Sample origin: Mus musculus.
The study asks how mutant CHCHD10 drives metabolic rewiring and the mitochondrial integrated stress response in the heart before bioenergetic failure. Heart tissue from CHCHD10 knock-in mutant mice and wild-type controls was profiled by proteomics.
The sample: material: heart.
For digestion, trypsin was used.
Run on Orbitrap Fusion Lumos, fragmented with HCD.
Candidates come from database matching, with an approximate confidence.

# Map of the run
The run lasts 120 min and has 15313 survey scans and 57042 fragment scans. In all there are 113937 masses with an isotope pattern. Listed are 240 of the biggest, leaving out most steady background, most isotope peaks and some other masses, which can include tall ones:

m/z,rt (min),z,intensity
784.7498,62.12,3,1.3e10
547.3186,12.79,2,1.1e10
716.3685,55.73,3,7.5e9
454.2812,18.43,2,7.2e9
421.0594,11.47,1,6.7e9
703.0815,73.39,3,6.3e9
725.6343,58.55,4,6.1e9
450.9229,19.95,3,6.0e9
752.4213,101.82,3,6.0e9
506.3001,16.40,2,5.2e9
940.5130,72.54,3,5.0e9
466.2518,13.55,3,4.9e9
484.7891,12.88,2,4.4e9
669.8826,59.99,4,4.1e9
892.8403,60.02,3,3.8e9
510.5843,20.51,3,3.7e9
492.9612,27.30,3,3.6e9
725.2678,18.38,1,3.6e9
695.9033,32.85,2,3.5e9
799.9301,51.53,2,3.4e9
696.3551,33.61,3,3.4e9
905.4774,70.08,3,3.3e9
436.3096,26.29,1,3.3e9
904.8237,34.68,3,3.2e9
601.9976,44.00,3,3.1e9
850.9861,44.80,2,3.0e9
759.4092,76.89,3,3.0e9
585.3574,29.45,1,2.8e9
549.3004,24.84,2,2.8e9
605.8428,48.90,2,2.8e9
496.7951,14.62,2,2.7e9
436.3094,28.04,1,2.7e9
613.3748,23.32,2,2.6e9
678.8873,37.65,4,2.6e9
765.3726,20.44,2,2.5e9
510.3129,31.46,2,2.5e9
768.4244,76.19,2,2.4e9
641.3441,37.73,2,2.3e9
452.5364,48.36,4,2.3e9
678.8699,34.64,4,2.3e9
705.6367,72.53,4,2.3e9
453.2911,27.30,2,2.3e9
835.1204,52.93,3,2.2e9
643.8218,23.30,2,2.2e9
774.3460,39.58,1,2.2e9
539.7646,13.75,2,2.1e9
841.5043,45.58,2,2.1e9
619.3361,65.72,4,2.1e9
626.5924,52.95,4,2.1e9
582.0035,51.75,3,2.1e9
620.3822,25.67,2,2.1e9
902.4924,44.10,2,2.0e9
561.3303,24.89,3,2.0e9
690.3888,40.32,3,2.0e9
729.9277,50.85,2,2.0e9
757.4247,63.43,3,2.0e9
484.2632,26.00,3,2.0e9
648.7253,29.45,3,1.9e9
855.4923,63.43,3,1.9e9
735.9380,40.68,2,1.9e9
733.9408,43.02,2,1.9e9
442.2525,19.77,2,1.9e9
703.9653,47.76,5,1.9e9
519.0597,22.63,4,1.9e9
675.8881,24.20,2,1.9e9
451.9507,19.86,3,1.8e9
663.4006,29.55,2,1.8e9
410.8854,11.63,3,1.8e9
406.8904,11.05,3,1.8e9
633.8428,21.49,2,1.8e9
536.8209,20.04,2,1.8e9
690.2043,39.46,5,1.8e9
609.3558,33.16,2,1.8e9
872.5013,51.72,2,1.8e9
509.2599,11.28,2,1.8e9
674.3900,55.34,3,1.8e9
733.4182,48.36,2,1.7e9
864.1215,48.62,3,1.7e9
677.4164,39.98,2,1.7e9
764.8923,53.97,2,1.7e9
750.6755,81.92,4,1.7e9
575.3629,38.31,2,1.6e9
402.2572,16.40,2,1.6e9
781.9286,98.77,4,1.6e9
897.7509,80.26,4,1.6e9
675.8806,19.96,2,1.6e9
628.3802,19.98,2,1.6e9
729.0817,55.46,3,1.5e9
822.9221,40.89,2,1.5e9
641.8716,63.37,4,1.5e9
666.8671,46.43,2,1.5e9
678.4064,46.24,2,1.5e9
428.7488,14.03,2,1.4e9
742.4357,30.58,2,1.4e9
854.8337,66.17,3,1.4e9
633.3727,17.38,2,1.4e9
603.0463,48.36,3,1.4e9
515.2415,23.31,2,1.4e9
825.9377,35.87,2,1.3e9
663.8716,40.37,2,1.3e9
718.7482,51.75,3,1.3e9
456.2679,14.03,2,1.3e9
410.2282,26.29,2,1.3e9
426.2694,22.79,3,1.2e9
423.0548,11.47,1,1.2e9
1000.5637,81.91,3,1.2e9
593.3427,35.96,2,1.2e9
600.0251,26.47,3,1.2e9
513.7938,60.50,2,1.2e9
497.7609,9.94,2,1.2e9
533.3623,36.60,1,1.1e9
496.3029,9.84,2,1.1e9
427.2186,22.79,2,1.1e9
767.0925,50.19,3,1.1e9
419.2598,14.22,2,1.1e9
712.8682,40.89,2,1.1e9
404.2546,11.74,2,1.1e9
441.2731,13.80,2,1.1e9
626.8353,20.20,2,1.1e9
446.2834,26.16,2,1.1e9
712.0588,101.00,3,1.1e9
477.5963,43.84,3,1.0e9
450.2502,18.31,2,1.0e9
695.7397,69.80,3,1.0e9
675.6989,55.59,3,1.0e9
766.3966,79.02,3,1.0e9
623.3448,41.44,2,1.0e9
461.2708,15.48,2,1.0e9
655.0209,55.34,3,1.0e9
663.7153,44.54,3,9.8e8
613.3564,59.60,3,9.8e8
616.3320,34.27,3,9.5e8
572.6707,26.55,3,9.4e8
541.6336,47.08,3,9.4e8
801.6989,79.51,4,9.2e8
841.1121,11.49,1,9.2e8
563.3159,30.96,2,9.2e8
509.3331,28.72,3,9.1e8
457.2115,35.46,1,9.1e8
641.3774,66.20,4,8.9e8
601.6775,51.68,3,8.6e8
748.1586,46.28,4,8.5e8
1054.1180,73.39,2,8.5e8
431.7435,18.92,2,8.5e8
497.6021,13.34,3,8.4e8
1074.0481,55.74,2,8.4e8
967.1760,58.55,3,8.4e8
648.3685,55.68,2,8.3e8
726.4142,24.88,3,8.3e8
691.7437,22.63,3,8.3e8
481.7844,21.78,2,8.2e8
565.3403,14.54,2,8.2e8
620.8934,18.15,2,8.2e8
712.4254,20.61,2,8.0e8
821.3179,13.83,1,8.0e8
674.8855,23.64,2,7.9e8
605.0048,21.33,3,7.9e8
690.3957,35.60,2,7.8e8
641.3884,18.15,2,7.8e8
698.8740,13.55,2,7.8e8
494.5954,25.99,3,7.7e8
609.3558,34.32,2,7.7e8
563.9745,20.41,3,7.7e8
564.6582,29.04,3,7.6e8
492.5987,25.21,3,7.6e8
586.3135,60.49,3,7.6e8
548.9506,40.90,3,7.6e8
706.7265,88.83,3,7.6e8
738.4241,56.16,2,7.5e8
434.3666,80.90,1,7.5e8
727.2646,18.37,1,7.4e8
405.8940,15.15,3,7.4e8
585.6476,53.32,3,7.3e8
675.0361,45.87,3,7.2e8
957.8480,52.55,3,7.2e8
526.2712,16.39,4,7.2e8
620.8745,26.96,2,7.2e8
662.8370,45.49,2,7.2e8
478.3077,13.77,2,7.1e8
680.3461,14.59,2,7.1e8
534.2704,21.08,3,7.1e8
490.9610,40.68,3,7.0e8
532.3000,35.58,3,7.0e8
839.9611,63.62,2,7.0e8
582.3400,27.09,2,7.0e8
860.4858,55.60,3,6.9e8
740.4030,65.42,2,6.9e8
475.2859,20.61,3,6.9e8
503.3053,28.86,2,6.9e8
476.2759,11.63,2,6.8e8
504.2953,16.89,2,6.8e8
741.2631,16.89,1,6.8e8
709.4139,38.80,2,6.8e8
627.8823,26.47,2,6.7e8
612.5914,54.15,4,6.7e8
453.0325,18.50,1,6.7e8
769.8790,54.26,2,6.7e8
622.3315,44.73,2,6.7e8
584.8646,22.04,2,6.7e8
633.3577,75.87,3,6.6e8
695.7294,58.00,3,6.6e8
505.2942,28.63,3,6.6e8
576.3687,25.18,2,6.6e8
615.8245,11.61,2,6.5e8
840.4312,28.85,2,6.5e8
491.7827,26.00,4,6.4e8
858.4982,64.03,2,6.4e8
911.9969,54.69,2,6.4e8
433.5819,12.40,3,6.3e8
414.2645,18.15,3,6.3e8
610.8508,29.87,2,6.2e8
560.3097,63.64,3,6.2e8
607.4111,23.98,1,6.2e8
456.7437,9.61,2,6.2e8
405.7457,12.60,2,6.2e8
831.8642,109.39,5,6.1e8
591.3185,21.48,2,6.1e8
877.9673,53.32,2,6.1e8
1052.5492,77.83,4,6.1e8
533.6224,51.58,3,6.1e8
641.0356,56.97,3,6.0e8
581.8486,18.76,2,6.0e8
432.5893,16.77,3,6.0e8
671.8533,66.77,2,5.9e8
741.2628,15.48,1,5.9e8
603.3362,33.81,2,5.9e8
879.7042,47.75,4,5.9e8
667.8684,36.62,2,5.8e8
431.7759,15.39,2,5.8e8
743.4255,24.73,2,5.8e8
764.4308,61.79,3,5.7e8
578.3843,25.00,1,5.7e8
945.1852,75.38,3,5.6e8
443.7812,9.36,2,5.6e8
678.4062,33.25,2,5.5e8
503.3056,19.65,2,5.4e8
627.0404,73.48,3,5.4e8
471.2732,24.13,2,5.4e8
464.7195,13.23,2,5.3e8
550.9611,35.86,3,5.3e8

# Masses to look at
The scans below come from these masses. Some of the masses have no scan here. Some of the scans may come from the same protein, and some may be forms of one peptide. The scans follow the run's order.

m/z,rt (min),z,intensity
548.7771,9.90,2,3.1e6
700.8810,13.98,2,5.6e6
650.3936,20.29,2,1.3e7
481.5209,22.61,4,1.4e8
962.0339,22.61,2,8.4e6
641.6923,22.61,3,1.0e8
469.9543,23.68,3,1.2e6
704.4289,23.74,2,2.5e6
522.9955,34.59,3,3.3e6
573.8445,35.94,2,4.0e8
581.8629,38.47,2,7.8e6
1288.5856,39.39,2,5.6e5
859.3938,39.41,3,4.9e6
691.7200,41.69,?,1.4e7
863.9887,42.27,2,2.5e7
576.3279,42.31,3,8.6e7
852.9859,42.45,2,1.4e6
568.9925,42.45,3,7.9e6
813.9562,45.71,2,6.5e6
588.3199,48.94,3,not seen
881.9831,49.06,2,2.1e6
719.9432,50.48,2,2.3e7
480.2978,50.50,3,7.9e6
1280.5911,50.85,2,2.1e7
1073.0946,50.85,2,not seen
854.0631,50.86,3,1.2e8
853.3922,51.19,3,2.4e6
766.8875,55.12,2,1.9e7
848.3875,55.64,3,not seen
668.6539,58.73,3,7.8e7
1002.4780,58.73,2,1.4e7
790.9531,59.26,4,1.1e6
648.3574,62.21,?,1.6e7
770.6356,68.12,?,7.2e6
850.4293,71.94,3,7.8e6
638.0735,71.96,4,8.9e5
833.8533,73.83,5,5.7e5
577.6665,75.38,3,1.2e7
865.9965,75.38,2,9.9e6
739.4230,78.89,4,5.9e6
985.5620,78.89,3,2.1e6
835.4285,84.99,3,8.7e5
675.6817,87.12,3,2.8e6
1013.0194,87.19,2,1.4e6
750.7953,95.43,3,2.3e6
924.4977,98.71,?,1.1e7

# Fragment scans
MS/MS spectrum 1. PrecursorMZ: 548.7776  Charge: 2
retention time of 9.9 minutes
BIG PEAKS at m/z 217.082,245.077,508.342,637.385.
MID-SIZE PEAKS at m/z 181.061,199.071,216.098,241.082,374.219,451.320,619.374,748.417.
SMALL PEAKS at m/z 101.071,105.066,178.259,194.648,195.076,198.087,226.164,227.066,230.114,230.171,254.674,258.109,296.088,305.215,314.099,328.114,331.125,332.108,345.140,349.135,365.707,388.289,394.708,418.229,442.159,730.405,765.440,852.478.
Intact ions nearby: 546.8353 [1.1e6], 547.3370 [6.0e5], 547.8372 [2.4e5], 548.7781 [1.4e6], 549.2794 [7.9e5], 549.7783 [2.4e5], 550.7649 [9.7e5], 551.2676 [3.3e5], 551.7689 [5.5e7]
Assignment: DESQEGK(+304.21)
Certainty: very high
Source protein: Succinate dehydrogenase [ubiquinone] iron-sulfur subunit, mitochondrial (Sdhb, Q9CQA3)
Fragment ions:
- 101.071: imm. Q
- 198.087: internal SQ-H2O
- 216.098: internal SQ
- 217.082: a2
- 227.066: b2-H2O
- 230.114: internal QE-CO
- 245.077: b2
- 258.109: internal QE
- 305.215: intact tag
- 314.099: b3-H2O
- 332.108: b3
- 345.140: internal ESQ
- 374.219: y4-H2O++
- 418.229: y5-NH3++
- 442.159: b4-H2O
- 451.320: y1
- 508.342: y2
- 619.374: y3-H2O
- 637.385: y3
- 748.417: y4-NH3
- 765.440: y4
- 852.478: y5

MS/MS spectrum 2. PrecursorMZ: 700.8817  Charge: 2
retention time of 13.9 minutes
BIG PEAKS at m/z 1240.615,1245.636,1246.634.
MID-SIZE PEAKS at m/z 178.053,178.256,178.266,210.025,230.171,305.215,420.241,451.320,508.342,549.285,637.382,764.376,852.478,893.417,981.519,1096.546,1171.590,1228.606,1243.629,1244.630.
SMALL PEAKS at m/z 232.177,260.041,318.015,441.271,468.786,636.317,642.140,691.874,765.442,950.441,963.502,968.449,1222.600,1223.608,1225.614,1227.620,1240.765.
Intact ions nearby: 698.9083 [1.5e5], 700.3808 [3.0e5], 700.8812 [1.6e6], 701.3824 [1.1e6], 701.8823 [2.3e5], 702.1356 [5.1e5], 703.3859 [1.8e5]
Relative to scan 1, the neutral mass is about 304.21 Da heavier. Recurring here: scan 1's y1, y2, y3, y4 and y5. Moved by the same mass: scan 1's b2 to 549.285, b3 to 636.317.
Assignment: (+304.21)-DESQEGK(+304.21)
Certainty: very high
Source protein: Succinate dehydrogenase [ubiquinone] iron-sulfur subunit, mitochondrial (Sdhb, Q9CQA3)
Fragment ions:
- 305.215: intact tag
- 420.241: b1
- 451.320: y1
- 508.342: y2
- 549.285: b2
- 636.317: b3
- 637.382: y3
- 691.874: parent-H2O++
- 764.376: b4
- 765.442: y4
- 852.478: y5
- 893.417: b5
- 950.441: b6
- 963.502: y6-H2O
- 981.519: y6

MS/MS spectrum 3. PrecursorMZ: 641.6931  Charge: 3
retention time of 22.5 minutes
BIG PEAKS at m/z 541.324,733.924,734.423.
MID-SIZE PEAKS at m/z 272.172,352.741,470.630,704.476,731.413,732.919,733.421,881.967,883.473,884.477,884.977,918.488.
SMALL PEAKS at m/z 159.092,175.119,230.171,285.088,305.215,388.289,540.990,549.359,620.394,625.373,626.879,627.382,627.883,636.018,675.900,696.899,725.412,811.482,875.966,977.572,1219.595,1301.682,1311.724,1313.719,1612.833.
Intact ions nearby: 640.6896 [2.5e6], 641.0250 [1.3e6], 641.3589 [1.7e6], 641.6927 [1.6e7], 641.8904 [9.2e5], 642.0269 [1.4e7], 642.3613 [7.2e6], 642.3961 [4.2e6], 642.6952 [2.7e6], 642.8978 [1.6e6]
Assignment: WDPDK(+304.21)TGDK(+304.21)PR
Certainty: high
Source protein: Succinate dehydrogenase [ubiquinone] iron-sulfur subunit, mitochondrial (Sdhb, Q9CQA3)
Fragment ions:
- 159.092: imm. W
- 175.119: y1
- 272.172: y2
- 305.215: intact tag
- 352.741: y3++
- 541.324: y9+++
- 636.018: parent-NH3+++
- 704.476: y3
- 811.482: y9++
- 977.572: y6
- 1219.595: b8

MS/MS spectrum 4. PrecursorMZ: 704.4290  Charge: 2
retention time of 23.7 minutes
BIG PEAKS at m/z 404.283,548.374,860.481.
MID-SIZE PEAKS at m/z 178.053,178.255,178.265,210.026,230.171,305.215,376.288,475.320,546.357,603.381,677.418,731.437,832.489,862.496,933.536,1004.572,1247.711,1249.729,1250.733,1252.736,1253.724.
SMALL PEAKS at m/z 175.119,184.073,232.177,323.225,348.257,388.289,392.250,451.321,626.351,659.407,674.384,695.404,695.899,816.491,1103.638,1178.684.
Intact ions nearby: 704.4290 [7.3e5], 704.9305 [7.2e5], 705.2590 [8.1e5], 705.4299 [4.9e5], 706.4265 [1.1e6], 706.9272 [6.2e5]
Assignment: (+304.21)-VAAGQEPK(+304.21)
Certainty: very high
Source protein: Adenosine 5'-monophosphoramidase HINT3 (Hint3, Q9CPS6)
Fragment ions:
- 305.215: intact tag
- 376.288: a1
- 404.283: b1
- 451.321: y1
- 475.320: b2
- 546.357: b3
- 548.374: y2
- 603.381: b4
- 659.407: y3-H2O
- 677.418: y3
- 731.437: b5
- 832.489: a6
- 860.481: b6
- 862.496: y5
- 933.536: y6
- 1004.572: y7

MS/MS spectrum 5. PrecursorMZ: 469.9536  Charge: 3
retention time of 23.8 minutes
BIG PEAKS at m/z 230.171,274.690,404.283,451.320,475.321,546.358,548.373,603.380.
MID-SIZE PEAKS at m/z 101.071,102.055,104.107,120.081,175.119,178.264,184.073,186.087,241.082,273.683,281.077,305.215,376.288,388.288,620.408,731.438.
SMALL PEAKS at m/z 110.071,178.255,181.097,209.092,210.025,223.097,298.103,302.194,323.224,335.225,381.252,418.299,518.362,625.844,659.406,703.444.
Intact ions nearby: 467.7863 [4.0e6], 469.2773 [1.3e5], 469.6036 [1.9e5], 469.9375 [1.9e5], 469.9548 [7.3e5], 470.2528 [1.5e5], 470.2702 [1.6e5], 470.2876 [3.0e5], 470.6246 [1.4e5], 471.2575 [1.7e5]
Same neutral mass as scan 4, at another charge and at about the same time. The peaks in common include that scan's b1, b2, b3, b4, b5, y1 and y2.
Assignment: (+304.21)-VAAGQEPK(+304.21)
Certainty: very high
Source protein: Adenosine 5'-monophosphoramidase HINT3 (Hint3, Q9CPS6)
Fragment ions:
- 101.071: imm. Q
- 102.055: imm. E
- 186.087: internal GQ
- 274.690: y2++
- 305.215: intact tag
- 376.288: a1
- 404.283: b1
- 451.320: y1
- 475.321: b2
- 518.362: a3
- 546.358: b3
- 548.373: y2
- 603.380: b4
- 659.406: y3-H2O
- 703.444: a5
- 731.438: b5

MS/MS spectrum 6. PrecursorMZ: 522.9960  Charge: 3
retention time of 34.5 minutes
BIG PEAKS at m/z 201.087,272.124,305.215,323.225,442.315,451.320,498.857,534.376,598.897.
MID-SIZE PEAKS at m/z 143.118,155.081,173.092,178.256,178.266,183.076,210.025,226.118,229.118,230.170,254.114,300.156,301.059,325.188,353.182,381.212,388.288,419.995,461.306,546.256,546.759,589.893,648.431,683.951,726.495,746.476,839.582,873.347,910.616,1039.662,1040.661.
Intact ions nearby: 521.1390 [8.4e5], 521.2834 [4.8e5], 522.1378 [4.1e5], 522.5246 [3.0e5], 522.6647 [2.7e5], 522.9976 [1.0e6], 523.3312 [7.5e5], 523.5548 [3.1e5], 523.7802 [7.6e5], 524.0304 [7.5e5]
Assignment: EAAVEALK(+304.21)K(+304.21)
Certainty: very high
Source protein: NAD(P)H dehydrogenase [quinone] 1 (Nqo1, Q64669)
Fragment ions:
- 173.092: a2
- 183.076: b2-H2O
- 201.087: b2
- 229.118: internal VE
- 254.114: b3-H2O
- 272.124: b3
- 300.156: internal AVE
- 305.215: intact tag
- 353.182: b4-H2O
- 442.315: y2++
- 451.320: y1
- 498.857: y3++
- 534.376: y4++
- 589.893: y5-H2O++
- 598.897: y5++
- 648.431: y6++
- 683.951: y7++
- 746.476: internal EALK(+304.21)

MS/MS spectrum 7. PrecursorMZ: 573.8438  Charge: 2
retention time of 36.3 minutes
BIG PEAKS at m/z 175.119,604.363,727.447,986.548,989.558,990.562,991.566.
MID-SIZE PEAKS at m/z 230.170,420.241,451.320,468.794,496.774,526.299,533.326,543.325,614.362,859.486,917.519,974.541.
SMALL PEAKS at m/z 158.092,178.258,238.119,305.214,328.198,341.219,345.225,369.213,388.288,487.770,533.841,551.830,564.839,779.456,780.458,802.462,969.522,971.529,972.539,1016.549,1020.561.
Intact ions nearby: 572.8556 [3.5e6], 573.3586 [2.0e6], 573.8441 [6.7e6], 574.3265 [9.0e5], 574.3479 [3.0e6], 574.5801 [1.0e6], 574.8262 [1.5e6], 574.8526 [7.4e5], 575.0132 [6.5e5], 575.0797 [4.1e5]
Assignment: (+304.21)-DLAPTGIR
Certainty: very high
Source protein: 3-hydroxyacyl-CoA dehydrogenase type-2 (Hsd17b10, A2AFQ2)
Fragment ions:
- 158.092: y1-NH3
- 175.119: y1
- 305.214: intact tag
- 328.198: y3-NH3
- 345.225: y3
- 369.213: internal PTGI
- 420.241: b1
- 526.299: y5-NH3
- 533.326: b2
- 543.325: y5
- 564.839: parent-H2O++
- 604.363: b3
- 614.362: y6
- 727.447: y7
- 802.462: b5
- 859.486: b6

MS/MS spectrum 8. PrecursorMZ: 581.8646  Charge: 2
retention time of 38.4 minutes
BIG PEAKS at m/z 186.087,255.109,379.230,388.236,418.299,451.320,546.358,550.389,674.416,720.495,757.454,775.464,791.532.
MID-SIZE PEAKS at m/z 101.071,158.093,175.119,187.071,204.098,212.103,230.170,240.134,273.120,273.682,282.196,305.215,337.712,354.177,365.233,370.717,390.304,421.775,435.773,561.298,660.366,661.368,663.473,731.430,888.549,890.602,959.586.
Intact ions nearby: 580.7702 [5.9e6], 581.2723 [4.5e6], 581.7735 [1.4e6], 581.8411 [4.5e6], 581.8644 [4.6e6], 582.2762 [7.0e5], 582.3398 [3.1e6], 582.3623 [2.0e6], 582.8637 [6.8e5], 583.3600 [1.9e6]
Assignment: NASVAGLVK(+304.21)
Certainty: high
Source protein: FAS-associated death domain protein (Fadd, Q61160)
Fragment ions:
- 158.093: a2
- 186.087: b2
- 255.109: b3-H2O
- 273.120: b3
- 305.215: intact tag
- 354.177: b4-H2O
- 451.320: y1
- 550.389: y2
- 663.473: y3
- 720.495: y4
- 791.532: y5
- 890.602: y6

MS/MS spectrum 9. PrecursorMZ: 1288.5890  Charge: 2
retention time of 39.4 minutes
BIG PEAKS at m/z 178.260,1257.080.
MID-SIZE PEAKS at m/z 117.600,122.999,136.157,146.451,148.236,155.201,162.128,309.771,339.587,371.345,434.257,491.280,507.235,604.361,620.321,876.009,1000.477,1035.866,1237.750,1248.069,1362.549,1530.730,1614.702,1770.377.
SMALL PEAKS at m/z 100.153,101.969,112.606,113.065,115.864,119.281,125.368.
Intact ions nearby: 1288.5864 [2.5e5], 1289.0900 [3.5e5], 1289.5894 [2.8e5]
Assignment: (+304.21)-EGIC(+57.02)GSC(+57.02)AM(+15.99)NINGGNTLAC(+57.02)TR
Certainty: high
Source protein: Succinate dehydrogenase [ubiquinone] iron-sulfur subunit, mitochondrial (Sdhb, Q9CQA3)
Fragment ions:
- 434.257: b1
- 491.280: b2
- 507.235: y4
- 604.361: b3
- 620.321: y5

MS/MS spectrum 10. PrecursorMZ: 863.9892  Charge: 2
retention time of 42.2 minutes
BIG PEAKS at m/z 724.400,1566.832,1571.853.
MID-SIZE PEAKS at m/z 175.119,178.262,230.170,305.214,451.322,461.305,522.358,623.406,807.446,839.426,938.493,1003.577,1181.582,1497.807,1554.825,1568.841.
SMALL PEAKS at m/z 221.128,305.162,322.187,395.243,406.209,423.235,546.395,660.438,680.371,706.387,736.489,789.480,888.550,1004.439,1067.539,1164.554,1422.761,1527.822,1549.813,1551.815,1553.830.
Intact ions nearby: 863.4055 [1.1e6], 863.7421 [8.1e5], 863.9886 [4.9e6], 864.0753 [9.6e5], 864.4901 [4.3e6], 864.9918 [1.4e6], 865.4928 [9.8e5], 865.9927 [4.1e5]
Assignment: IK(+304.21)NEVDSTLTFR
Certainty: very high
Source protein: Succinate dehydrogenase [ubiquinone] iron-sulfur subunit, mitochondrial (Sdhb, Q9CQA3)
Fragment ions:
- 175.119: y1
- 305.162: y2-NH3
- 305.214: intact tag
- 322.187: y2
- 406.209: y3-NH3
- 423.235: y3
- 546.395: b2
- 660.438: b3
- 706.387: y6-H2O
- 724.400: y6
- 789.480: b4
- 807.446: y11++
- 839.426: y7
- 888.550: b5
- 938.493: y8
- 1003.577: b6
- 1067.539: y9
- 1164.554: y10-NH3
- 1181.582: y10

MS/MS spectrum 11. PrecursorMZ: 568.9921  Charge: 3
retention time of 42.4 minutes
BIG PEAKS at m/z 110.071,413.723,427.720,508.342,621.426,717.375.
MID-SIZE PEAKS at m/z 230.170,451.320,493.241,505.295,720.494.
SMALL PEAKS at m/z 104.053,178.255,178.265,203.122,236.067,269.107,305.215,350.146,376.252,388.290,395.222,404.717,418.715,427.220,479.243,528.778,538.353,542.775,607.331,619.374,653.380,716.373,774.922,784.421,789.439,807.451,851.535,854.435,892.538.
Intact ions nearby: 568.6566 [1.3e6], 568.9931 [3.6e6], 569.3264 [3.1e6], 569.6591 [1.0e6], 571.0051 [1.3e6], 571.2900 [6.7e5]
Assignment: (+304.21)-AEPDHMVLGK(+304.21)
Certainty: very high
Source protein: Isoleucine--tRNA ligase, cytoplasmic (Iars1, Q8BU30)
Fragment ions:
- 104.053: imm. M
- 110.071: imm. H
- 269.107: internal HM
- 305.215: intact tag
- 350.146: internal PDH
- 376.252: b1
- 418.715: b5-H2O++
- 427.720: b5++
- 451.320: y1
- 493.241: b6++
- 505.295: b2
- 508.342: y2
- 542.775: b7++
- 621.426: y3
- 717.375: b4
- 720.494: y4
- 851.535: y5
- 854.435: b5

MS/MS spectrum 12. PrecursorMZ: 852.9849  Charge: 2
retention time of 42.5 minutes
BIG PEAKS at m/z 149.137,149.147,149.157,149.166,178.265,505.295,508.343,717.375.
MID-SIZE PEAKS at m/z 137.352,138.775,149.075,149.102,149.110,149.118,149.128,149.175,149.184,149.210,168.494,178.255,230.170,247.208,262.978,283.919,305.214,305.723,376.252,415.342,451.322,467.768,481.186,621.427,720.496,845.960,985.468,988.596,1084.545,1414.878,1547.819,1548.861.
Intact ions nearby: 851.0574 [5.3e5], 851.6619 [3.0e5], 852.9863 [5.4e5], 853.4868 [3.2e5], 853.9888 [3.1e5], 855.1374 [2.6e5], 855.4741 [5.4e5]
Same neutral mass as scan 11, in a different charge state and at about the same time. The peaks in common include scan 11's b1, b2, b4, y1, y2, y3 and y4.
Assignment: (+304.21)-AEPDHMVLGK(+304.21)
Certainty: very high
Source protein: Isoleucine--tRNA ligase, cytoplasmic (Iars1, Q8BU30)
Fragment ions:
- 305.214: intact tag
- 376.252: b1
- 451.322: y1
- 481.186: internal PDHM
- 505.295: b2
- 508.343: y2
- 621.427: y3
- 717.375: b4
- 720.496: y4
- 985.468: b6
- 988.596: y6
- 1084.545: b7

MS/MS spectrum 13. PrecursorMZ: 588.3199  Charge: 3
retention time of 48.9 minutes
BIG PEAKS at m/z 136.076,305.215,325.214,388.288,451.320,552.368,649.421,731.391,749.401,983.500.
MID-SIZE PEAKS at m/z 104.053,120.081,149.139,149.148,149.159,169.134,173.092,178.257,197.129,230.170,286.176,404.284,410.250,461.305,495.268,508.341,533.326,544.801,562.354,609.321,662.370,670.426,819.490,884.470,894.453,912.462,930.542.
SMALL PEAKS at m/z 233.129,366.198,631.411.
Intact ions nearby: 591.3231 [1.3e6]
Assignment: (+304.21)-VEESYAMPTK(+304.21)
Certainty: high
Source protein: Large ribosomal subunit protein mL48 (Mrpl48, Q8JZS9)
Fragment ions:
- 104.053: imm. M
- 136.076: imm. Y
- 305.215: intact tag
- 325.214: y3++
- 404.284: b1
- 451.320: y1
- 533.326: b2
- 552.368: y2
- 631.411: y3-H2O
- 649.421: y3
- 662.370: b3
- 731.391: b4-H2O
- 749.401: b4
- 884.470: a5
- 894.453: b5-H2O
- 912.462: b5
- 983.500: b6

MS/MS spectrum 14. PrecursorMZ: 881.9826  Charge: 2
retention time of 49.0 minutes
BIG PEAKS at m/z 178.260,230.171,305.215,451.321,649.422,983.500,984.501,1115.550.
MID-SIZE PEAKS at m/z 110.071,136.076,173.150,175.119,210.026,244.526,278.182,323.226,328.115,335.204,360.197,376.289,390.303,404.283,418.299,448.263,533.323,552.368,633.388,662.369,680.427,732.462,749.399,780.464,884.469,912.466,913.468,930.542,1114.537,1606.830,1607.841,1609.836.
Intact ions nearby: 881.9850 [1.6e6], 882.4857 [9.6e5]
Same neutral mass as scan 13, in a different charge state and at about the same time. Shared peaks include that scan's b2, b3, b4, b5, b6, y1, y2 and y3.
Assignment: (+304.21)-VEESYAMPTK(+304.21)
Certainty: very high
Source protein: Large ribosomal subunit protein mL48 (Mrpl48, Q8JZS9)
Fragment ions:
- 136.076: imm. Y
- 305.215: intact tag
- 376.289: a1
- 404.283: b1
- 451.321: y1
- 533.323: b2
- 552.368: y2
- 649.422: y3
- 662.369: b3
- 749.399: b4
- 780.464: y4
- 884.469: a5
- 912.466: b5
- 913.468: b5 M+1
- 983.500: b6
- 984.501: b6 M+1
- 1114.537: b7
- 1115.550: b7 M+1

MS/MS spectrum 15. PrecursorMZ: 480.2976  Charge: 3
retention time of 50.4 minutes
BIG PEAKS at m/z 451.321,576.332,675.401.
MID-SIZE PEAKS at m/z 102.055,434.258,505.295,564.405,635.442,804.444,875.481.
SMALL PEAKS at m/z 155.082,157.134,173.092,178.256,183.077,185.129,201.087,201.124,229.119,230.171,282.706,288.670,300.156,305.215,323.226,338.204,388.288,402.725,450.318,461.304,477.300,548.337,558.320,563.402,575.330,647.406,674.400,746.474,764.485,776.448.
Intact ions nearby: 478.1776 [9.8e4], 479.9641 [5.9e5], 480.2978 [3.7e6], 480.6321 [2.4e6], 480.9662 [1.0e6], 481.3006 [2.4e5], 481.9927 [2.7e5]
Assignment: (+304.21)-EAAVEALK(+304.21)
Certainty: very high
Source protein: NAD(P)H dehydrogenase [quinone] 1 (Nqo1, Q64669)
Fragment ions:
- 102.055: imm. E
- 157.134: internal AL-CO
- 173.092: internal EA-CO
- 183.077: internal EA-H2O
- 185.129: internal AL
- 201.087: internal EA
- 201.124: internal VE-CO
- 229.119: internal VE
- 282.706: y2++
- 300.156: internal AVE
- 305.215: intact tag
- 434.258: b1
- 451.321: y1
- 477.300: a2
- 505.295: b2
- 548.337: a3
- 558.320: b3-H2O
- 564.405: y2
- 576.332: b3
- 635.442: y3
- 647.406: a4
- 675.401: b4
- 746.474: y4-H2O
- 764.485: y4
- 776.448: a5
- 804.444: b5
- 875.481: b6

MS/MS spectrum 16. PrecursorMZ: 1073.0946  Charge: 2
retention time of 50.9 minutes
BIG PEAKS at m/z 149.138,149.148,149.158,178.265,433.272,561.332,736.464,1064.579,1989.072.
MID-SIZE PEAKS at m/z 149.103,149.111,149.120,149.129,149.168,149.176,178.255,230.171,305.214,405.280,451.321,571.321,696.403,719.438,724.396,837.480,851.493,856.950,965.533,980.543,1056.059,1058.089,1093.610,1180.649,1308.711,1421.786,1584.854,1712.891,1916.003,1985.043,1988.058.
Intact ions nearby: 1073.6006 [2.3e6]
Assignment: (+304.21)-QQYLQSIEDREK(+304.21)
Certainty: very high
Source protein: Succinate dehydrogenase [ubiquinone] iron-sulfur subunit, mitochondrial (Sdhb, Q9CQA3)
Fragment ions:
- 305.214: intact tag
- 405.280: a1
- 433.272: b1
- 451.321: y1
- 561.332: b2
- 696.403: a3
- 719.438: y3-NH3
- 724.396: b3
- 736.464: y3
- 837.480: b4
- 851.493: y4
- 856.950: y11++
- 965.533: b5
- 980.543: y5
- 1064.579: parent-NH3++
- 1093.610: y6
- 1180.649: y7
- 1308.711: y8
- 1421.786: y9
- 1584.854: y10
- 1712.891: y11

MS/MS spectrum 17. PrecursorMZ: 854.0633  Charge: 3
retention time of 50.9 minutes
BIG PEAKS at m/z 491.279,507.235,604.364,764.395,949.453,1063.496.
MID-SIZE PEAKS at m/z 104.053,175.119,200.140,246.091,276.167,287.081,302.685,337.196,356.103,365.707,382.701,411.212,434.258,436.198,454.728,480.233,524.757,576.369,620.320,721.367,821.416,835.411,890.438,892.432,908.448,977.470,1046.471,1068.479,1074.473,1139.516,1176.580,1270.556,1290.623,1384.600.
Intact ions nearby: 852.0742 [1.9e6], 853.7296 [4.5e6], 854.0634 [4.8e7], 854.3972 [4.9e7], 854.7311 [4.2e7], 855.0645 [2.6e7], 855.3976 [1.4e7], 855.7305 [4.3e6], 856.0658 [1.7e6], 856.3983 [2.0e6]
Relative to scan 9, the neutral mass is about 16.00 Da lighter. Shared peaks include scan 9's b1, b2, b3, y4 and y5.
Assignment: (+304.21)-EGIC(+57.02)GSC(+57.02)AMNINGGNTLAC(+57.02)TR
Certainty: very high
Source protein: Succinate dehydrogenase [ubiquinone] iron-sulfur subunit, mitochondrial (Sdhb, Q9CQA3)
Fragment ions:
- 104.053: imm. M
- 175.119: y1
- 246.091: internal MN
- 276.167: y2
- 434.258: b1
- 436.198: y3
- 491.279: b2
- 507.235: y4
- 576.369: a3
- 604.364: b3
- 620.320: y5
- 721.367: y6
- 764.395: b4
- 821.416: b5
- 835.411: y7
- 890.438: b6-H2O
- 892.432: y8
- 908.448: b6
- 949.453: y9
- 1046.471: y10-NH3
- 1063.496: y10
- 1068.479: b7
- 1139.516: b8
- 1176.580: y11
- 1270.556: b9
- 1290.623: y12
- 1384.600: b10

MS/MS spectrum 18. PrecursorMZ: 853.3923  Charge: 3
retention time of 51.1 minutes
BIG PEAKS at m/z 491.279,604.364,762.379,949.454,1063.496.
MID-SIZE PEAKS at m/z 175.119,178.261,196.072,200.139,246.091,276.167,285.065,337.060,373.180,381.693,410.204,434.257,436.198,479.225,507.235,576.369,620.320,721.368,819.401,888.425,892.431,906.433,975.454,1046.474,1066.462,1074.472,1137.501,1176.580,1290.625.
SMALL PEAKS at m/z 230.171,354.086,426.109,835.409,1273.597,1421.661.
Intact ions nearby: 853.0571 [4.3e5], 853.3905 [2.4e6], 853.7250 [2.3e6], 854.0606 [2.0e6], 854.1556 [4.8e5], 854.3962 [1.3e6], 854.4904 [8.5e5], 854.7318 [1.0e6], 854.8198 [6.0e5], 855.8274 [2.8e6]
Against scan 9, this peptide measures about 18.01 Da lighter. Shared peaks include that scan's b1, b2, b3, y4 and y5.
Assignment: (+304.21)-EGIC(+57.02)GS(-18.01)C(+57.02)AM(+15.99)NINGGNTLAC(+57.02)TR
Certainty: high
Source protein: Succinate dehydrogenase [ubiquinone] iron-sulfur subunit, mitochondrial (Sdhb, Q9CQA3)
Fragment ions:
- 175.119: y1
- 276.167: y2
- 434.257: b1
- 436.198: y3
- 491.279: b2
- 507.235: y4
- 576.369: a3
- 604.364: b3
- 620.320: y5
- 721.368: y6
- 835.409: y7
- 892.431: y8
- 949.454: y9
- 1046.474: y10-NH3
- 1063.496: y10
- 1176.580: y11
- 1273.597: y12-NH3
- 1290.625: y12

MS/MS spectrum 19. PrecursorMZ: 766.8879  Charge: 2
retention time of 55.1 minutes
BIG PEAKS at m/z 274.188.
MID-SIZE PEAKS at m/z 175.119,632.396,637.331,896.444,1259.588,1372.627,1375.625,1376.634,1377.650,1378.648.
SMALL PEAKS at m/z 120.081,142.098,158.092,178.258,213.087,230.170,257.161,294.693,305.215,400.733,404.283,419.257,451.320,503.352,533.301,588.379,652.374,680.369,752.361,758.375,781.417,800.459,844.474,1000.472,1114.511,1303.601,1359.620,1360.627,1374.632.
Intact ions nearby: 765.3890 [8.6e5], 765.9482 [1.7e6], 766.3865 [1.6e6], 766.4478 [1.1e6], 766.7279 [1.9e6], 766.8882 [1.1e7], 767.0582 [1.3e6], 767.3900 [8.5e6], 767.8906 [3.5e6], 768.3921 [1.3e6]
Assignment: (+304.21)-NNFTDFTDVR
Certainty: very high
Source protein: Adenosine 5'-monophosphoramidase HINT3 (Hint3, Q9CPS6)
Fragment ions:
- 120.081: imm. F
- 158.092: y1-NH3
- 175.119: y1
- 257.161: y2-NH3
- 274.188: y2
- 305.215: intact tag
- 419.257: b1
- 533.301: b2
- 637.331: y5
- 652.374: a3
- 680.369: b3
- 752.361: y6
- 758.375: parent-NH3++
- 781.417: b4
- 896.444: b5
- 1000.472: y8
- 1114.511: y9
- 1259.588: b8

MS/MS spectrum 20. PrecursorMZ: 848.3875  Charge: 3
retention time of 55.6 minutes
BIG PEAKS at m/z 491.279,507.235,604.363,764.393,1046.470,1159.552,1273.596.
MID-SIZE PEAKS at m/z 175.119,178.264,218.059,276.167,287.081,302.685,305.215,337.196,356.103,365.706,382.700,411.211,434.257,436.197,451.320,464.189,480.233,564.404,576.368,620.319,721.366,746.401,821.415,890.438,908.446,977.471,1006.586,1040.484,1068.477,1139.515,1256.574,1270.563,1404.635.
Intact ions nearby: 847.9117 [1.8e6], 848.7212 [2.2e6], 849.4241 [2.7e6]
Assignment: (+304.21)-EGIC(+57.02)GSC(+57.02)AMNIN(-17.03)GGNTLAC(+57.02)TR
Certainty: very low
Alternative assignments: (+304.21)-EGIC(+57.02)GSC(+57.02)AMNINGGN(-17.03)TLAC(+57.02)TR [very low]
Source protein: Succinate dehydrogenase [ubiquinone] iron-sulfur subunit, mitochondrial (Sdhb, Q9CQA3), if the peptide is right
Fragment ions for the leading candidate:
- 175.119: y1
- 218.059: internal C(+57.02)G
- 276.167: y2
- 305.215: intact tag
- 434.257: b1
- 436.197: y3
- 491.279: b2
- 507.235: y4
- 576.368: a3
- 604.363: b3
- 620.319: y5
- 721.366: y6
- 764.393: b4
- 821.415: b5
- 890.438: b6-H2O
- 908.446: b6
- 1040.484: a7
- 1046.470: y10
- 1068.477: b7
- 1139.515: b8
- 1159.552: y11
- 1256.574: y12-NH3
- 1270.563: b9
- 1273.596: y12
- 1404.635: y13

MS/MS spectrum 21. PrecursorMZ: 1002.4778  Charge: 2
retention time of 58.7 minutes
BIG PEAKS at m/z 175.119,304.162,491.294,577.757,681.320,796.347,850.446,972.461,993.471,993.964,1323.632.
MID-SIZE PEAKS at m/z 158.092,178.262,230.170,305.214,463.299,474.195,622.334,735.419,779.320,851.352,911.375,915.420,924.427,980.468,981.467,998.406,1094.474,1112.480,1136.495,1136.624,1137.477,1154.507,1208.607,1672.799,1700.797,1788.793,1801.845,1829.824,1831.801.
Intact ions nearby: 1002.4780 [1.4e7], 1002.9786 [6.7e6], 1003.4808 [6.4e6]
Assignment: (+304.21)-WMIDSRDDFTEER
Certainty: very high
Source protein: Succinate dehydrogenase [ubiquinone] iron-sulfur subunit, mitochondrial (Sdhb, Q9CQA3)
Fragment ions:
- 158.092: y1-NH3
- 175.119: y1
- 304.162: y2
- 305.214: intact tag
- 463.299: a1
- 474.195: internal DSRD
- 491.294: b1
- 577.757: y9++
- 622.334: b2
- 681.320: y5
- 735.419: b3
- 779.320: y6-NH3
- 796.347: y6
- 850.446: b4
- 911.375: y7
- 915.420: b12++
- 993.471: parent-H2O++
- 993.964: parent-NH3++
- 1136.495: y9-H2O
- 1137.477: y9-NH3
- 1154.507: y9
- 1208.607: b7
- 1323.632: b8
- 1672.799: a11
- 1700.797: b11
- 1801.845: a12
- 1829.824: b12

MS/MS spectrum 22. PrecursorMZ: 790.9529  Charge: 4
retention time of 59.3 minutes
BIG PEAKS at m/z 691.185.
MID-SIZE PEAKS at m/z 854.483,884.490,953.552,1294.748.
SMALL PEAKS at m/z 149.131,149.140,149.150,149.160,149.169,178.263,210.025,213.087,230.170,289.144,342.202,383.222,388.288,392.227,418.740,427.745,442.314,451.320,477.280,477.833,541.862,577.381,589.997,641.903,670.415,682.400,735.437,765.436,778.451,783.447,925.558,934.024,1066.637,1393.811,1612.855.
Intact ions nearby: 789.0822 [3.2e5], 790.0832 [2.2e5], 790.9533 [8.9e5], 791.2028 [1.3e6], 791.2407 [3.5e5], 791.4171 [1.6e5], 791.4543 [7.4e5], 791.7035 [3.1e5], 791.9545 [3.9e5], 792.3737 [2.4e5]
Assignment: RLVGQGATAVLLDVPDSEGEAQAK(+304.21)K(+304.21)
Certainty: very high
Source protein: 3-hydroxyacyl-CoA dehydrogenase type-2 (Hsd17b10, A2AFQ2)
Fragment ions:
- 213.087: internal PD
- 342.202: internal LLD
- 383.222: b8-H2O++
- 392.227: b8++
- 418.740: b9-H2O++
- 427.745: b9++
- 442.314: y2++
- 451.320: y1
- 477.280: b10++
- 477.833: y3++
- 541.862: y4++
- 577.381: y5++
- 589.997: y11+++
- 641.903: y6++
- 670.415: y7++
- 682.400: b7
- 765.436: b8-H2O
- 778.451: y9++
- 783.447: b8
- 854.483: b9
- 884.490: y11++
- 925.558: a10
- 934.024: y12++
- 953.552: b10
- 1066.637: b11
- 1294.748: b13
- 1393.811: b14

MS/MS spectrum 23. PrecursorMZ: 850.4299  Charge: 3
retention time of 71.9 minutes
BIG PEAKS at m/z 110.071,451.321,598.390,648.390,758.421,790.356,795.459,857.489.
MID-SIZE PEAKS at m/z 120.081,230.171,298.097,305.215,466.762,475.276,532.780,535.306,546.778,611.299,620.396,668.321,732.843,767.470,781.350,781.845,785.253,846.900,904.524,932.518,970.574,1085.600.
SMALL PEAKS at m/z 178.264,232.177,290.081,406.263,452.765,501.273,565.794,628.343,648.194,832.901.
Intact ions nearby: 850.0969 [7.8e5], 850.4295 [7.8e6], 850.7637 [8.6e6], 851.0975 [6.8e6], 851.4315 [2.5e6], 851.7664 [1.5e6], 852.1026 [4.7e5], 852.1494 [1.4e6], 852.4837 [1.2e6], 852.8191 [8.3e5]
Assignment: (+304.21)-TELFHC(+57.02)ENEDLVC(+57.02)FK(+304.21)
Certainty: very high
Source protein: Adenosine 5'-monophosphoramidase HINT3 (Hint3, Q9CPS6)
Fragment ions:
- 110.071: imm. H
- 120.081: imm. F
- 290.081: internal C(+57.02)E
- 298.097: internal HC(+57.02)
- 305.215: intact tag
- 406.263: b1
- 451.321: y1
- 466.762: b5++
- 535.306: b2
- 546.778: b6++
- 598.390: y2
- 611.299: b7++
- 620.396: a3
- 648.390: b3
- 668.321: b8++
- 732.843: b9++
- 758.421: y3
- 781.350: b10-H2O++
- 781.845: b10-NH3++
- 790.356: b10++
- 795.459: b4
- 846.900: b11++
- 857.489: y4
- 904.524: a5
- 932.518: b5
- 970.574: y5
- 1085.600: y6

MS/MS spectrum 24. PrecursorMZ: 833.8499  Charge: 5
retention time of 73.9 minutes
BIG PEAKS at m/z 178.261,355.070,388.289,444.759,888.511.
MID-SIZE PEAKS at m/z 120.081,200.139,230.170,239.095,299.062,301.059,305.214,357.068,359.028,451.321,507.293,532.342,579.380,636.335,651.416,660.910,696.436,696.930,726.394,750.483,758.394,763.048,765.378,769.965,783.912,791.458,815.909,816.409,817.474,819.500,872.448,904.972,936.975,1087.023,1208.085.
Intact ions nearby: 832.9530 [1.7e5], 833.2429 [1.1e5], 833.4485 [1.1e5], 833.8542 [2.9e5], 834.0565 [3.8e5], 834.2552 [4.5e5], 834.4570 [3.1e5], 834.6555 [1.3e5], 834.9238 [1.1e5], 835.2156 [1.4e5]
Assignment: (+304.21)-AMEEM(+15.99)NGK(+304.21)DLEGENIEIVFAK(+304.21)PPDQK(+304.21)
Certainty: very high
Source protein: Heterogeneous nuclear ribonucleoprotein Q (Syncrip, Q7TMK9)
Fragment ions:
- 120.081: imm. F
- 305.214: intact tag
- 444.759: y5++
- 451.321: y1
- 507.293: b2
- 579.380: y2
- 636.335: b3
- 651.416: internal FAK(+304.21)
- 660.910: y6++
- 696.436: y7++
- 750.483: internal VFAK(+304.21)
- 758.394: b8++
- 765.378: b4
- 769.965: y8++
- 791.458: y4
- 815.909: b9++
- 816.409: b9++ M+1
- 819.500: y9++
- 872.448: b10++
- 888.511: y5
- 936.975: b11++
- 1087.023: b14++
- 1208.085: b16++

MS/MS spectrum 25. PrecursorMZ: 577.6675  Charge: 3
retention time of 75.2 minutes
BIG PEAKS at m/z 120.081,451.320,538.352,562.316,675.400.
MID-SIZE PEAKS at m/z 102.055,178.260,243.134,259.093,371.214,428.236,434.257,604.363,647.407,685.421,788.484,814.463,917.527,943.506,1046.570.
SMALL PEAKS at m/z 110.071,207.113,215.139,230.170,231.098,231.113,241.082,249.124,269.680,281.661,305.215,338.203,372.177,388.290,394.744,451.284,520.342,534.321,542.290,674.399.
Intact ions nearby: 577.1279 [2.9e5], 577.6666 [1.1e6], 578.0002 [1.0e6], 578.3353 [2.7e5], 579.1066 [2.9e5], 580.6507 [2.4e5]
Assignment: (+304.21)-EQILEEFSK(+304.21)
Certainty: very high
Source protein: Heterogeneous nuclear ribonucleoprotein Q (Syncrip, Q7TMK9)
Fragment ions:
- 102.055: imm. E
- 120.081: imm. F
- 215.139: internal LE-CO
- 231.098: internal EE-CO
- 241.082: internal EE-H2O
- 243.134: internal LE
- 259.093: internal EE
- 269.680: y2++
- 305.215: intact tag
- 372.177: internal LEE
- 434.257: b1
- 451.320: y1
- 520.342: y2-H2O
- 534.321: a2
- 538.352: y2
- 562.316: b2
- 647.407: a3
- 675.400: b3
- 685.421: y3
- 788.484: b4
- 814.463: y4
- 917.527: b5
- 943.506: y5
- 1046.570: b6

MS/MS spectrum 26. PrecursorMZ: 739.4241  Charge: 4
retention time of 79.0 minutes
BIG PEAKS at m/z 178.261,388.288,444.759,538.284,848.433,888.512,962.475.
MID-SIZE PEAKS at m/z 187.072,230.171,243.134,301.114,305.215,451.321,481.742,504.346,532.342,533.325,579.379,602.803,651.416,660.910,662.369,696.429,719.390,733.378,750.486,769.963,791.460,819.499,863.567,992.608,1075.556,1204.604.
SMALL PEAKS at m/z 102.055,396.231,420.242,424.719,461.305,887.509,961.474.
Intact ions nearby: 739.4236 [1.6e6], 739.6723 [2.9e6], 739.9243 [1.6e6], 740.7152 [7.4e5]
Against scan 24, this peptide measures about 1210.55 Da lighter. Recurring here: scan 24's y2, y4, y5, y5++, y6++, y7++, y8++ and y9++.
Assignment: (+304.21)-DLEGENIEIVFAK(+304.21)PPDQK(+304.21)
Certainty: very high
Source protein: Heterogeneous nuclear ribonucleoprotein Q (Syncrip, Q7TMK9)
Fragment ions:
- 102.055: imm. E
- 187.072: internal EG
- 243.134: internal LE
- 301.114: internal GEN
- 305.215: intact tag
- 396.231: y4++
- 420.242: b1
- 444.759: y5++
- 451.321: y1
- 504.346: internal AK(+304.21)
- 533.325: b2
- 579.379: y2
- 651.416: internal FAK(+304.21)
- 660.910: y6++
- 662.369: b3
- 696.429: y7++
- 719.390: b4
- 750.486: internal VFAK(+304.21)
- 769.963: y8++
- 791.460: y4
- 819.499: y9++
- 848.433: b5
- 888.512: y5
- 962.475: b6
- 1075.556: b7
- 1204.604: b8

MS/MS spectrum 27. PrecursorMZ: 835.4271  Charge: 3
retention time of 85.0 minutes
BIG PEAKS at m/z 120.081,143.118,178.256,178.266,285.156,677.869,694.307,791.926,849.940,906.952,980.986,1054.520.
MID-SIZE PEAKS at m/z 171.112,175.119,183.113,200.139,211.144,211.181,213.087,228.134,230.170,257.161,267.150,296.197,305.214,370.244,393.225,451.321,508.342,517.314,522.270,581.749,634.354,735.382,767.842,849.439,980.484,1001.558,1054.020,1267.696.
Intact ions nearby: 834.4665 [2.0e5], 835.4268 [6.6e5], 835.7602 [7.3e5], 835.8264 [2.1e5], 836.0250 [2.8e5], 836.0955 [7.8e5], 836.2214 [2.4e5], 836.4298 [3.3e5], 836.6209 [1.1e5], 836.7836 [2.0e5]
Assignment: GIGGIFFDDLDSPSK(+304.21)EEAFR
Certainty: very high
Source protein: Oxygen-dependent coproporphyrinogen-III oxidase, mitochondrial (Cpox, P36552)
Fragment ions:
- 120.081: imm. F
- 143.118: a2
- 171.112: b2
- 175.119: y1
- 200.139: a3
- 228.134: b3
- 257.161: a4
- 285.156: b4
- 305.214: intact tag
- 393.225: y3
- 522.270: y4
- 634.354: y8++
- 677.869: y9++
- 735.382: y10++
- 791.926: y11++
- 849.439: y12++
- 849.940: y12++ M+1
- 906.952: y13++
- 980.484: y14++
- 1054.020: y15++
- 1267.696: y8

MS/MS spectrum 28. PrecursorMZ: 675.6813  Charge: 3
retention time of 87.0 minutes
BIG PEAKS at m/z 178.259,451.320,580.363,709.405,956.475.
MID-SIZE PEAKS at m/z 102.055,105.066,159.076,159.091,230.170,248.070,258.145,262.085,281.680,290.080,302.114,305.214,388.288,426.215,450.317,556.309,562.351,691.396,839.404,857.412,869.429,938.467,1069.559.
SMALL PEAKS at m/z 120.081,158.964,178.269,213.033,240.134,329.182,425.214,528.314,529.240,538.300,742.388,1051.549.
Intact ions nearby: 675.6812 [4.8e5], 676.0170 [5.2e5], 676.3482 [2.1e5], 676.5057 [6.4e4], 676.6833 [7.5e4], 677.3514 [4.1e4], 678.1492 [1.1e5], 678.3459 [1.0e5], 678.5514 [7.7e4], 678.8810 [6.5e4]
Assignment: TGVAGGLWDVLSC(+57.02)EEK(+304.21)
Certainty: very high
Source protein: Macrophage mannose receptor 1 (Mrc1, Q61830)
Fragment ions:
- 102.055: imm. E
- 159.076: b2
- 159.091: imm. W
- 240.134: b3-H2O
- 248.070: internal SC(+57.02)
- 258.145: b3
- 262.085: internal C(+57.02)E-CO
- 281.680: y2-H2O++
- 290.080: internal C(+57.02)E
- 302.114: internal WD
- 305.214: intact tag
- 329.182: b4
- 425.214: b6-H2O
- 426.215: y4-H2O++
- 451.320: y1
- 528.314: a7
- 538.300: b7-H2O
- 556.309: b7
- 562.351: y2-H2O
- 580.363: y2
- 691.396: y3-H2O
- 709.405: y3
- 742.388: b8
- 839.404: b9-H2O
- 857.412: b9
- 869.429: y4
- 938.467: b10-H2O
- 956.475: b10
- 1051.549: b11-H2O
- 1069.559: b11

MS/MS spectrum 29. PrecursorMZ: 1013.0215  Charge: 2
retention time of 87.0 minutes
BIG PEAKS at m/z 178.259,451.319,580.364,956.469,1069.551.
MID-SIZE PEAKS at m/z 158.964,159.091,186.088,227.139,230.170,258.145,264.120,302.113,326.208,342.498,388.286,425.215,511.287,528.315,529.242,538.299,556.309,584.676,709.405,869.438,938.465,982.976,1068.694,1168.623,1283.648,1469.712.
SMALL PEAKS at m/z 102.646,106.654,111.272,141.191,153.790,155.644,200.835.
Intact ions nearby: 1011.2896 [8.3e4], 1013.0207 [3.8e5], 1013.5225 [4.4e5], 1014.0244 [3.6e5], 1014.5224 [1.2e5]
The same neutral mass as scan 28, at another charge and at about the same time. The peaks in common include that scan's b3, b7, y1, y2, y3 and y4.
Assignment: TGVAGGLWDVLSC(+57.02)EEK(+304.21)
Certainty: very high
Source protein: Macrophage mannose receptor 1 (Mrc1, Q61830)
Fragment ions:
- 159.091: imm. W
- 186.088: internal AGG
- 258.145: b3
- 302.113: internal WD
- 425.215: b6-H2O
- 451.319: y1
- 528.315: a7
- 538.299: b7-H2O
- 556.309: b7
- 580.364: y2
- 709.405: y3
- 869.438: y4
- 938.465: b10-H2O
- 1168.623: y7
- 1283.648: y8
- 1469.712: y9

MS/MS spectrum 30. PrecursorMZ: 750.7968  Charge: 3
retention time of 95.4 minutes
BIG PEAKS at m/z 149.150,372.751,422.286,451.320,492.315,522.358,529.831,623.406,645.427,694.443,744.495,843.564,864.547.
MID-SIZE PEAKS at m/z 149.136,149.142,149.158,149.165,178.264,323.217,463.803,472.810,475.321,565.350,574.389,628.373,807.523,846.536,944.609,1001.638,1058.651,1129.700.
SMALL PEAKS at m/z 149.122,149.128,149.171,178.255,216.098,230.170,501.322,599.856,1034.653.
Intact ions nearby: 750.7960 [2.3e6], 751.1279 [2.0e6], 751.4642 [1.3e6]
Assignment: (+304.21)-GLVAVVTGGASGLGLATAK(+304.21)
Certainty: very high
Source protein: 3-hydroxyacyl-CoA dehydrogenase type-2 (Hsd17b10, A2AFQ2)
Fragment ions:
- 216.098: internal TGG
- 451.320: y1
- 475.321: b2
- 522.358: y2
- 574.389: b3
- 623.406: y3
- 645.427: b4
- 694.443: y4
- 744.495: b5
- 807.523: y5
- 843.564: b6
- 846.536: y6-H2O
- 864.547: y6
- 944.609: b7
- 1001.638: b8
- 1034.653: y8
- 1058.651: b9
- 1129.700: b10

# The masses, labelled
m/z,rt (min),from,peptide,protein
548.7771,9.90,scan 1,DESQEGK(+304.21),Sdhb
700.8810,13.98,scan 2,(+304.21)-DESQEGK(+304.21),Sdhb
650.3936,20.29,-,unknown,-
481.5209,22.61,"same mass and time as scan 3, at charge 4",WDPDK(+304.21)TGDK(+304.21)PR,Sdhb
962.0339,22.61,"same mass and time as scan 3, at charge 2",WDPDK(+304.21)TGDK(+304.21)PR,Sdhb
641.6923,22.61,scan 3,WDPDK(+304.21)TGDK(+304.21)PR,Sdhb
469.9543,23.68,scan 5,(+304.21)-VAAGQEPK(+304.21),Hint3
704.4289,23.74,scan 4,(+304.21)-VAAGQEPK(+304.21),Hint3
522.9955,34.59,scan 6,EAAVEALK(+304.21)K(+304.21),Nqo1
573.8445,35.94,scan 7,(+304.21)-DLAPTGIR,Hsd17b10
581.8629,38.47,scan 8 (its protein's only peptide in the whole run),NASVAGLVK(+304.21),Fadd (rests on one peptide)
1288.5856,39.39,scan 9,(+304.21)-EGIC(+57.02)GSC(+57.02)AM(+15.99)NINGGNTLAC(+57.02)TR,Sdhb
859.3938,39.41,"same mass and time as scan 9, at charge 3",(+304.21)-EGIC(+57.02)GSC(+57.02)AM(+15.99)NINGGNTLAC(+57.02)TR,Sdhb
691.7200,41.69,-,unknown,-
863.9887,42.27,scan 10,IK(+304.21)NEVDSTLTFR,Sdhb
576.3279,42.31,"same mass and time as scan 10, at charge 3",IK(+304.21)NEVDSTLTFR,Sdhb
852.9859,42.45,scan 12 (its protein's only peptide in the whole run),(+304.21)-AEPDHMVLGK(+304.21),Iars1 (rests on one peptide)
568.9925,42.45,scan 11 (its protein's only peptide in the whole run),(+304.21)-AEPDHMVLGK(+304.21),Iars1 (rests on one peptide)
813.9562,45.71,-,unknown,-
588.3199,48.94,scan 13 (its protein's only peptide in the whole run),(+304.21)-VEESYAMPTK(+304.21),Mrpl48 (rests on one peptide)
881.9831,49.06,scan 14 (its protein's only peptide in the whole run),(+304.21)-VEESYAMPTK(+304.21),Mrpl48 (rests on one peptide)
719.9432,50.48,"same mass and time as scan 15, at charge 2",(+304.21)-EAAVEALK(+304.21),Nqo1
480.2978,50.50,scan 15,(+304.21)-EAAVEALK(+304.21),Nqo1
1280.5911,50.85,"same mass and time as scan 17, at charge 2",(+304.21)-EGIC(+57.02)GSC(+57.02)AMNINGGNTLAC(+57.02)TR,Sdhb
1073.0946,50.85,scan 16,(+304.21)-QQYLQSIEDREK(+304.21),Sdhb
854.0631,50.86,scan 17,(+304.21)-EGIC(+57.02)GSC(+57.02)AMNINGGNTLAC(+57.02)TR,Sdhb
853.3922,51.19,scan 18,(+304.21)-EGIC(+57.02)GS(-18.01)C(+57.02)AM(+15.99)NINGGNTLAC(+57.02)TR,Sdhb
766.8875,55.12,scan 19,(+304.21)-NNFTDFTDVR,Hint3
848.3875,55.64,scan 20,(+304.21)-EGIC(+57.02)GSC(+57.02)AMNIN(-17.03)GGNTLAC(+57.02)TR (only a guess),"Sdhb, if the peptide is right"
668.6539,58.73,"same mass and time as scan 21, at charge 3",(+304.21)-WMIDSRDDFTEER,Sdhb
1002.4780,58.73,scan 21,(+304.21)-WMIDSRDDFTEER,Sdhb
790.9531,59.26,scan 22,RLVGQGATAVLLDVPDSEGEAQAK(+304.21)K(+304.21),Hsd17b10
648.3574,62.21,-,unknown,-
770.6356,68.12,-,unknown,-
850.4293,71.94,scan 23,(+304.21)-TELFHC(+57.02)ENEDLVC(+57.02)FK(+304.21),Hint3
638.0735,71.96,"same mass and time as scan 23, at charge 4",(+304.21)-TELFHC(+57.02)ENEDLVC(+57.02)FK(+304.21),Hint3
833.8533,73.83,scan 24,(+304.21)-AMEEM(+15.99)NGK(+304.21)DLEGENIEIVFAK(+304.21)PPDQK(+304.21),Syncrip
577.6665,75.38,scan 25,(+304.21)-EQILEEFSK(+304.21),Syncrip
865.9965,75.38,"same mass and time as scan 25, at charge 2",(+304.21)-EQILEEFSK(+304.21),Syncrip
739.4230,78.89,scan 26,(+304.21)-DLEGENIEIVFAK(+304.21)PPDQK(+304.21),Syncrip
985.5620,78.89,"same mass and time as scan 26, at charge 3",(+304.21)-DLEGENIEIVFAK(+304.21)PPDQK(+304.21),Syncrip
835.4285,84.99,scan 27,GIGGIFFDDLDSPSK(+304.21)EEAFR,Cpox
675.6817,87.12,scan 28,TGVAGGLWDVLSC(+57.02)EEK(+304.21),Mrc1
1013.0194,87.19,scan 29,TGVAGGLWDVLSC(+57.02)EEK(+304.21),Mrc1
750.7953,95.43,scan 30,(+304.21)-GLVAVVTGGASGLGLATAK(+304.21),Hsd17b10
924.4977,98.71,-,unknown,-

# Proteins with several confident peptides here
- Scans 1, 2, 3, 9, 10, 16, 17, 18 and 21: 6 peptides of Succinate dehydrogenase [ubiquinone] iron-sulfur subunit, mitochondrial (Sdhb, Q9CQA3). These scans cover residues 49-59, 81-92, 97-117, 163-181 and 220-232 of its 282 residues. Scan 20 may belong here too.
- Scans 4, 5, 19 and 23: 3 peptides of Adenosine 5'-monophosphoramidase HINT3 (Hint3, Q9CPS6). These scans cover residues 36-58 and 104-113 of its 165 residues.
- Scans 6 and 15: 2 peptides of NAD(P)H dehydrogenase [quinone] 1 (Nqo1, Q64669). These scans cover residues 24-32 of its 274 residues.
- Scans 7, 22 and 30: 3 peptides of 3-hydroxyacyl-CoA dehydrogenase type-2 (Hsd17b10, A2AFQ2). These scans cover residues 10-53 and 195-202 of its 271 residues.
- Scans 24, 25 and 26: 3 peptides of Heterogeneous nuclear ribonucleoprotein Q (Syncrip, Q7TMK9). These scans cover residues 257-265 and 387-412 of its 623 residues.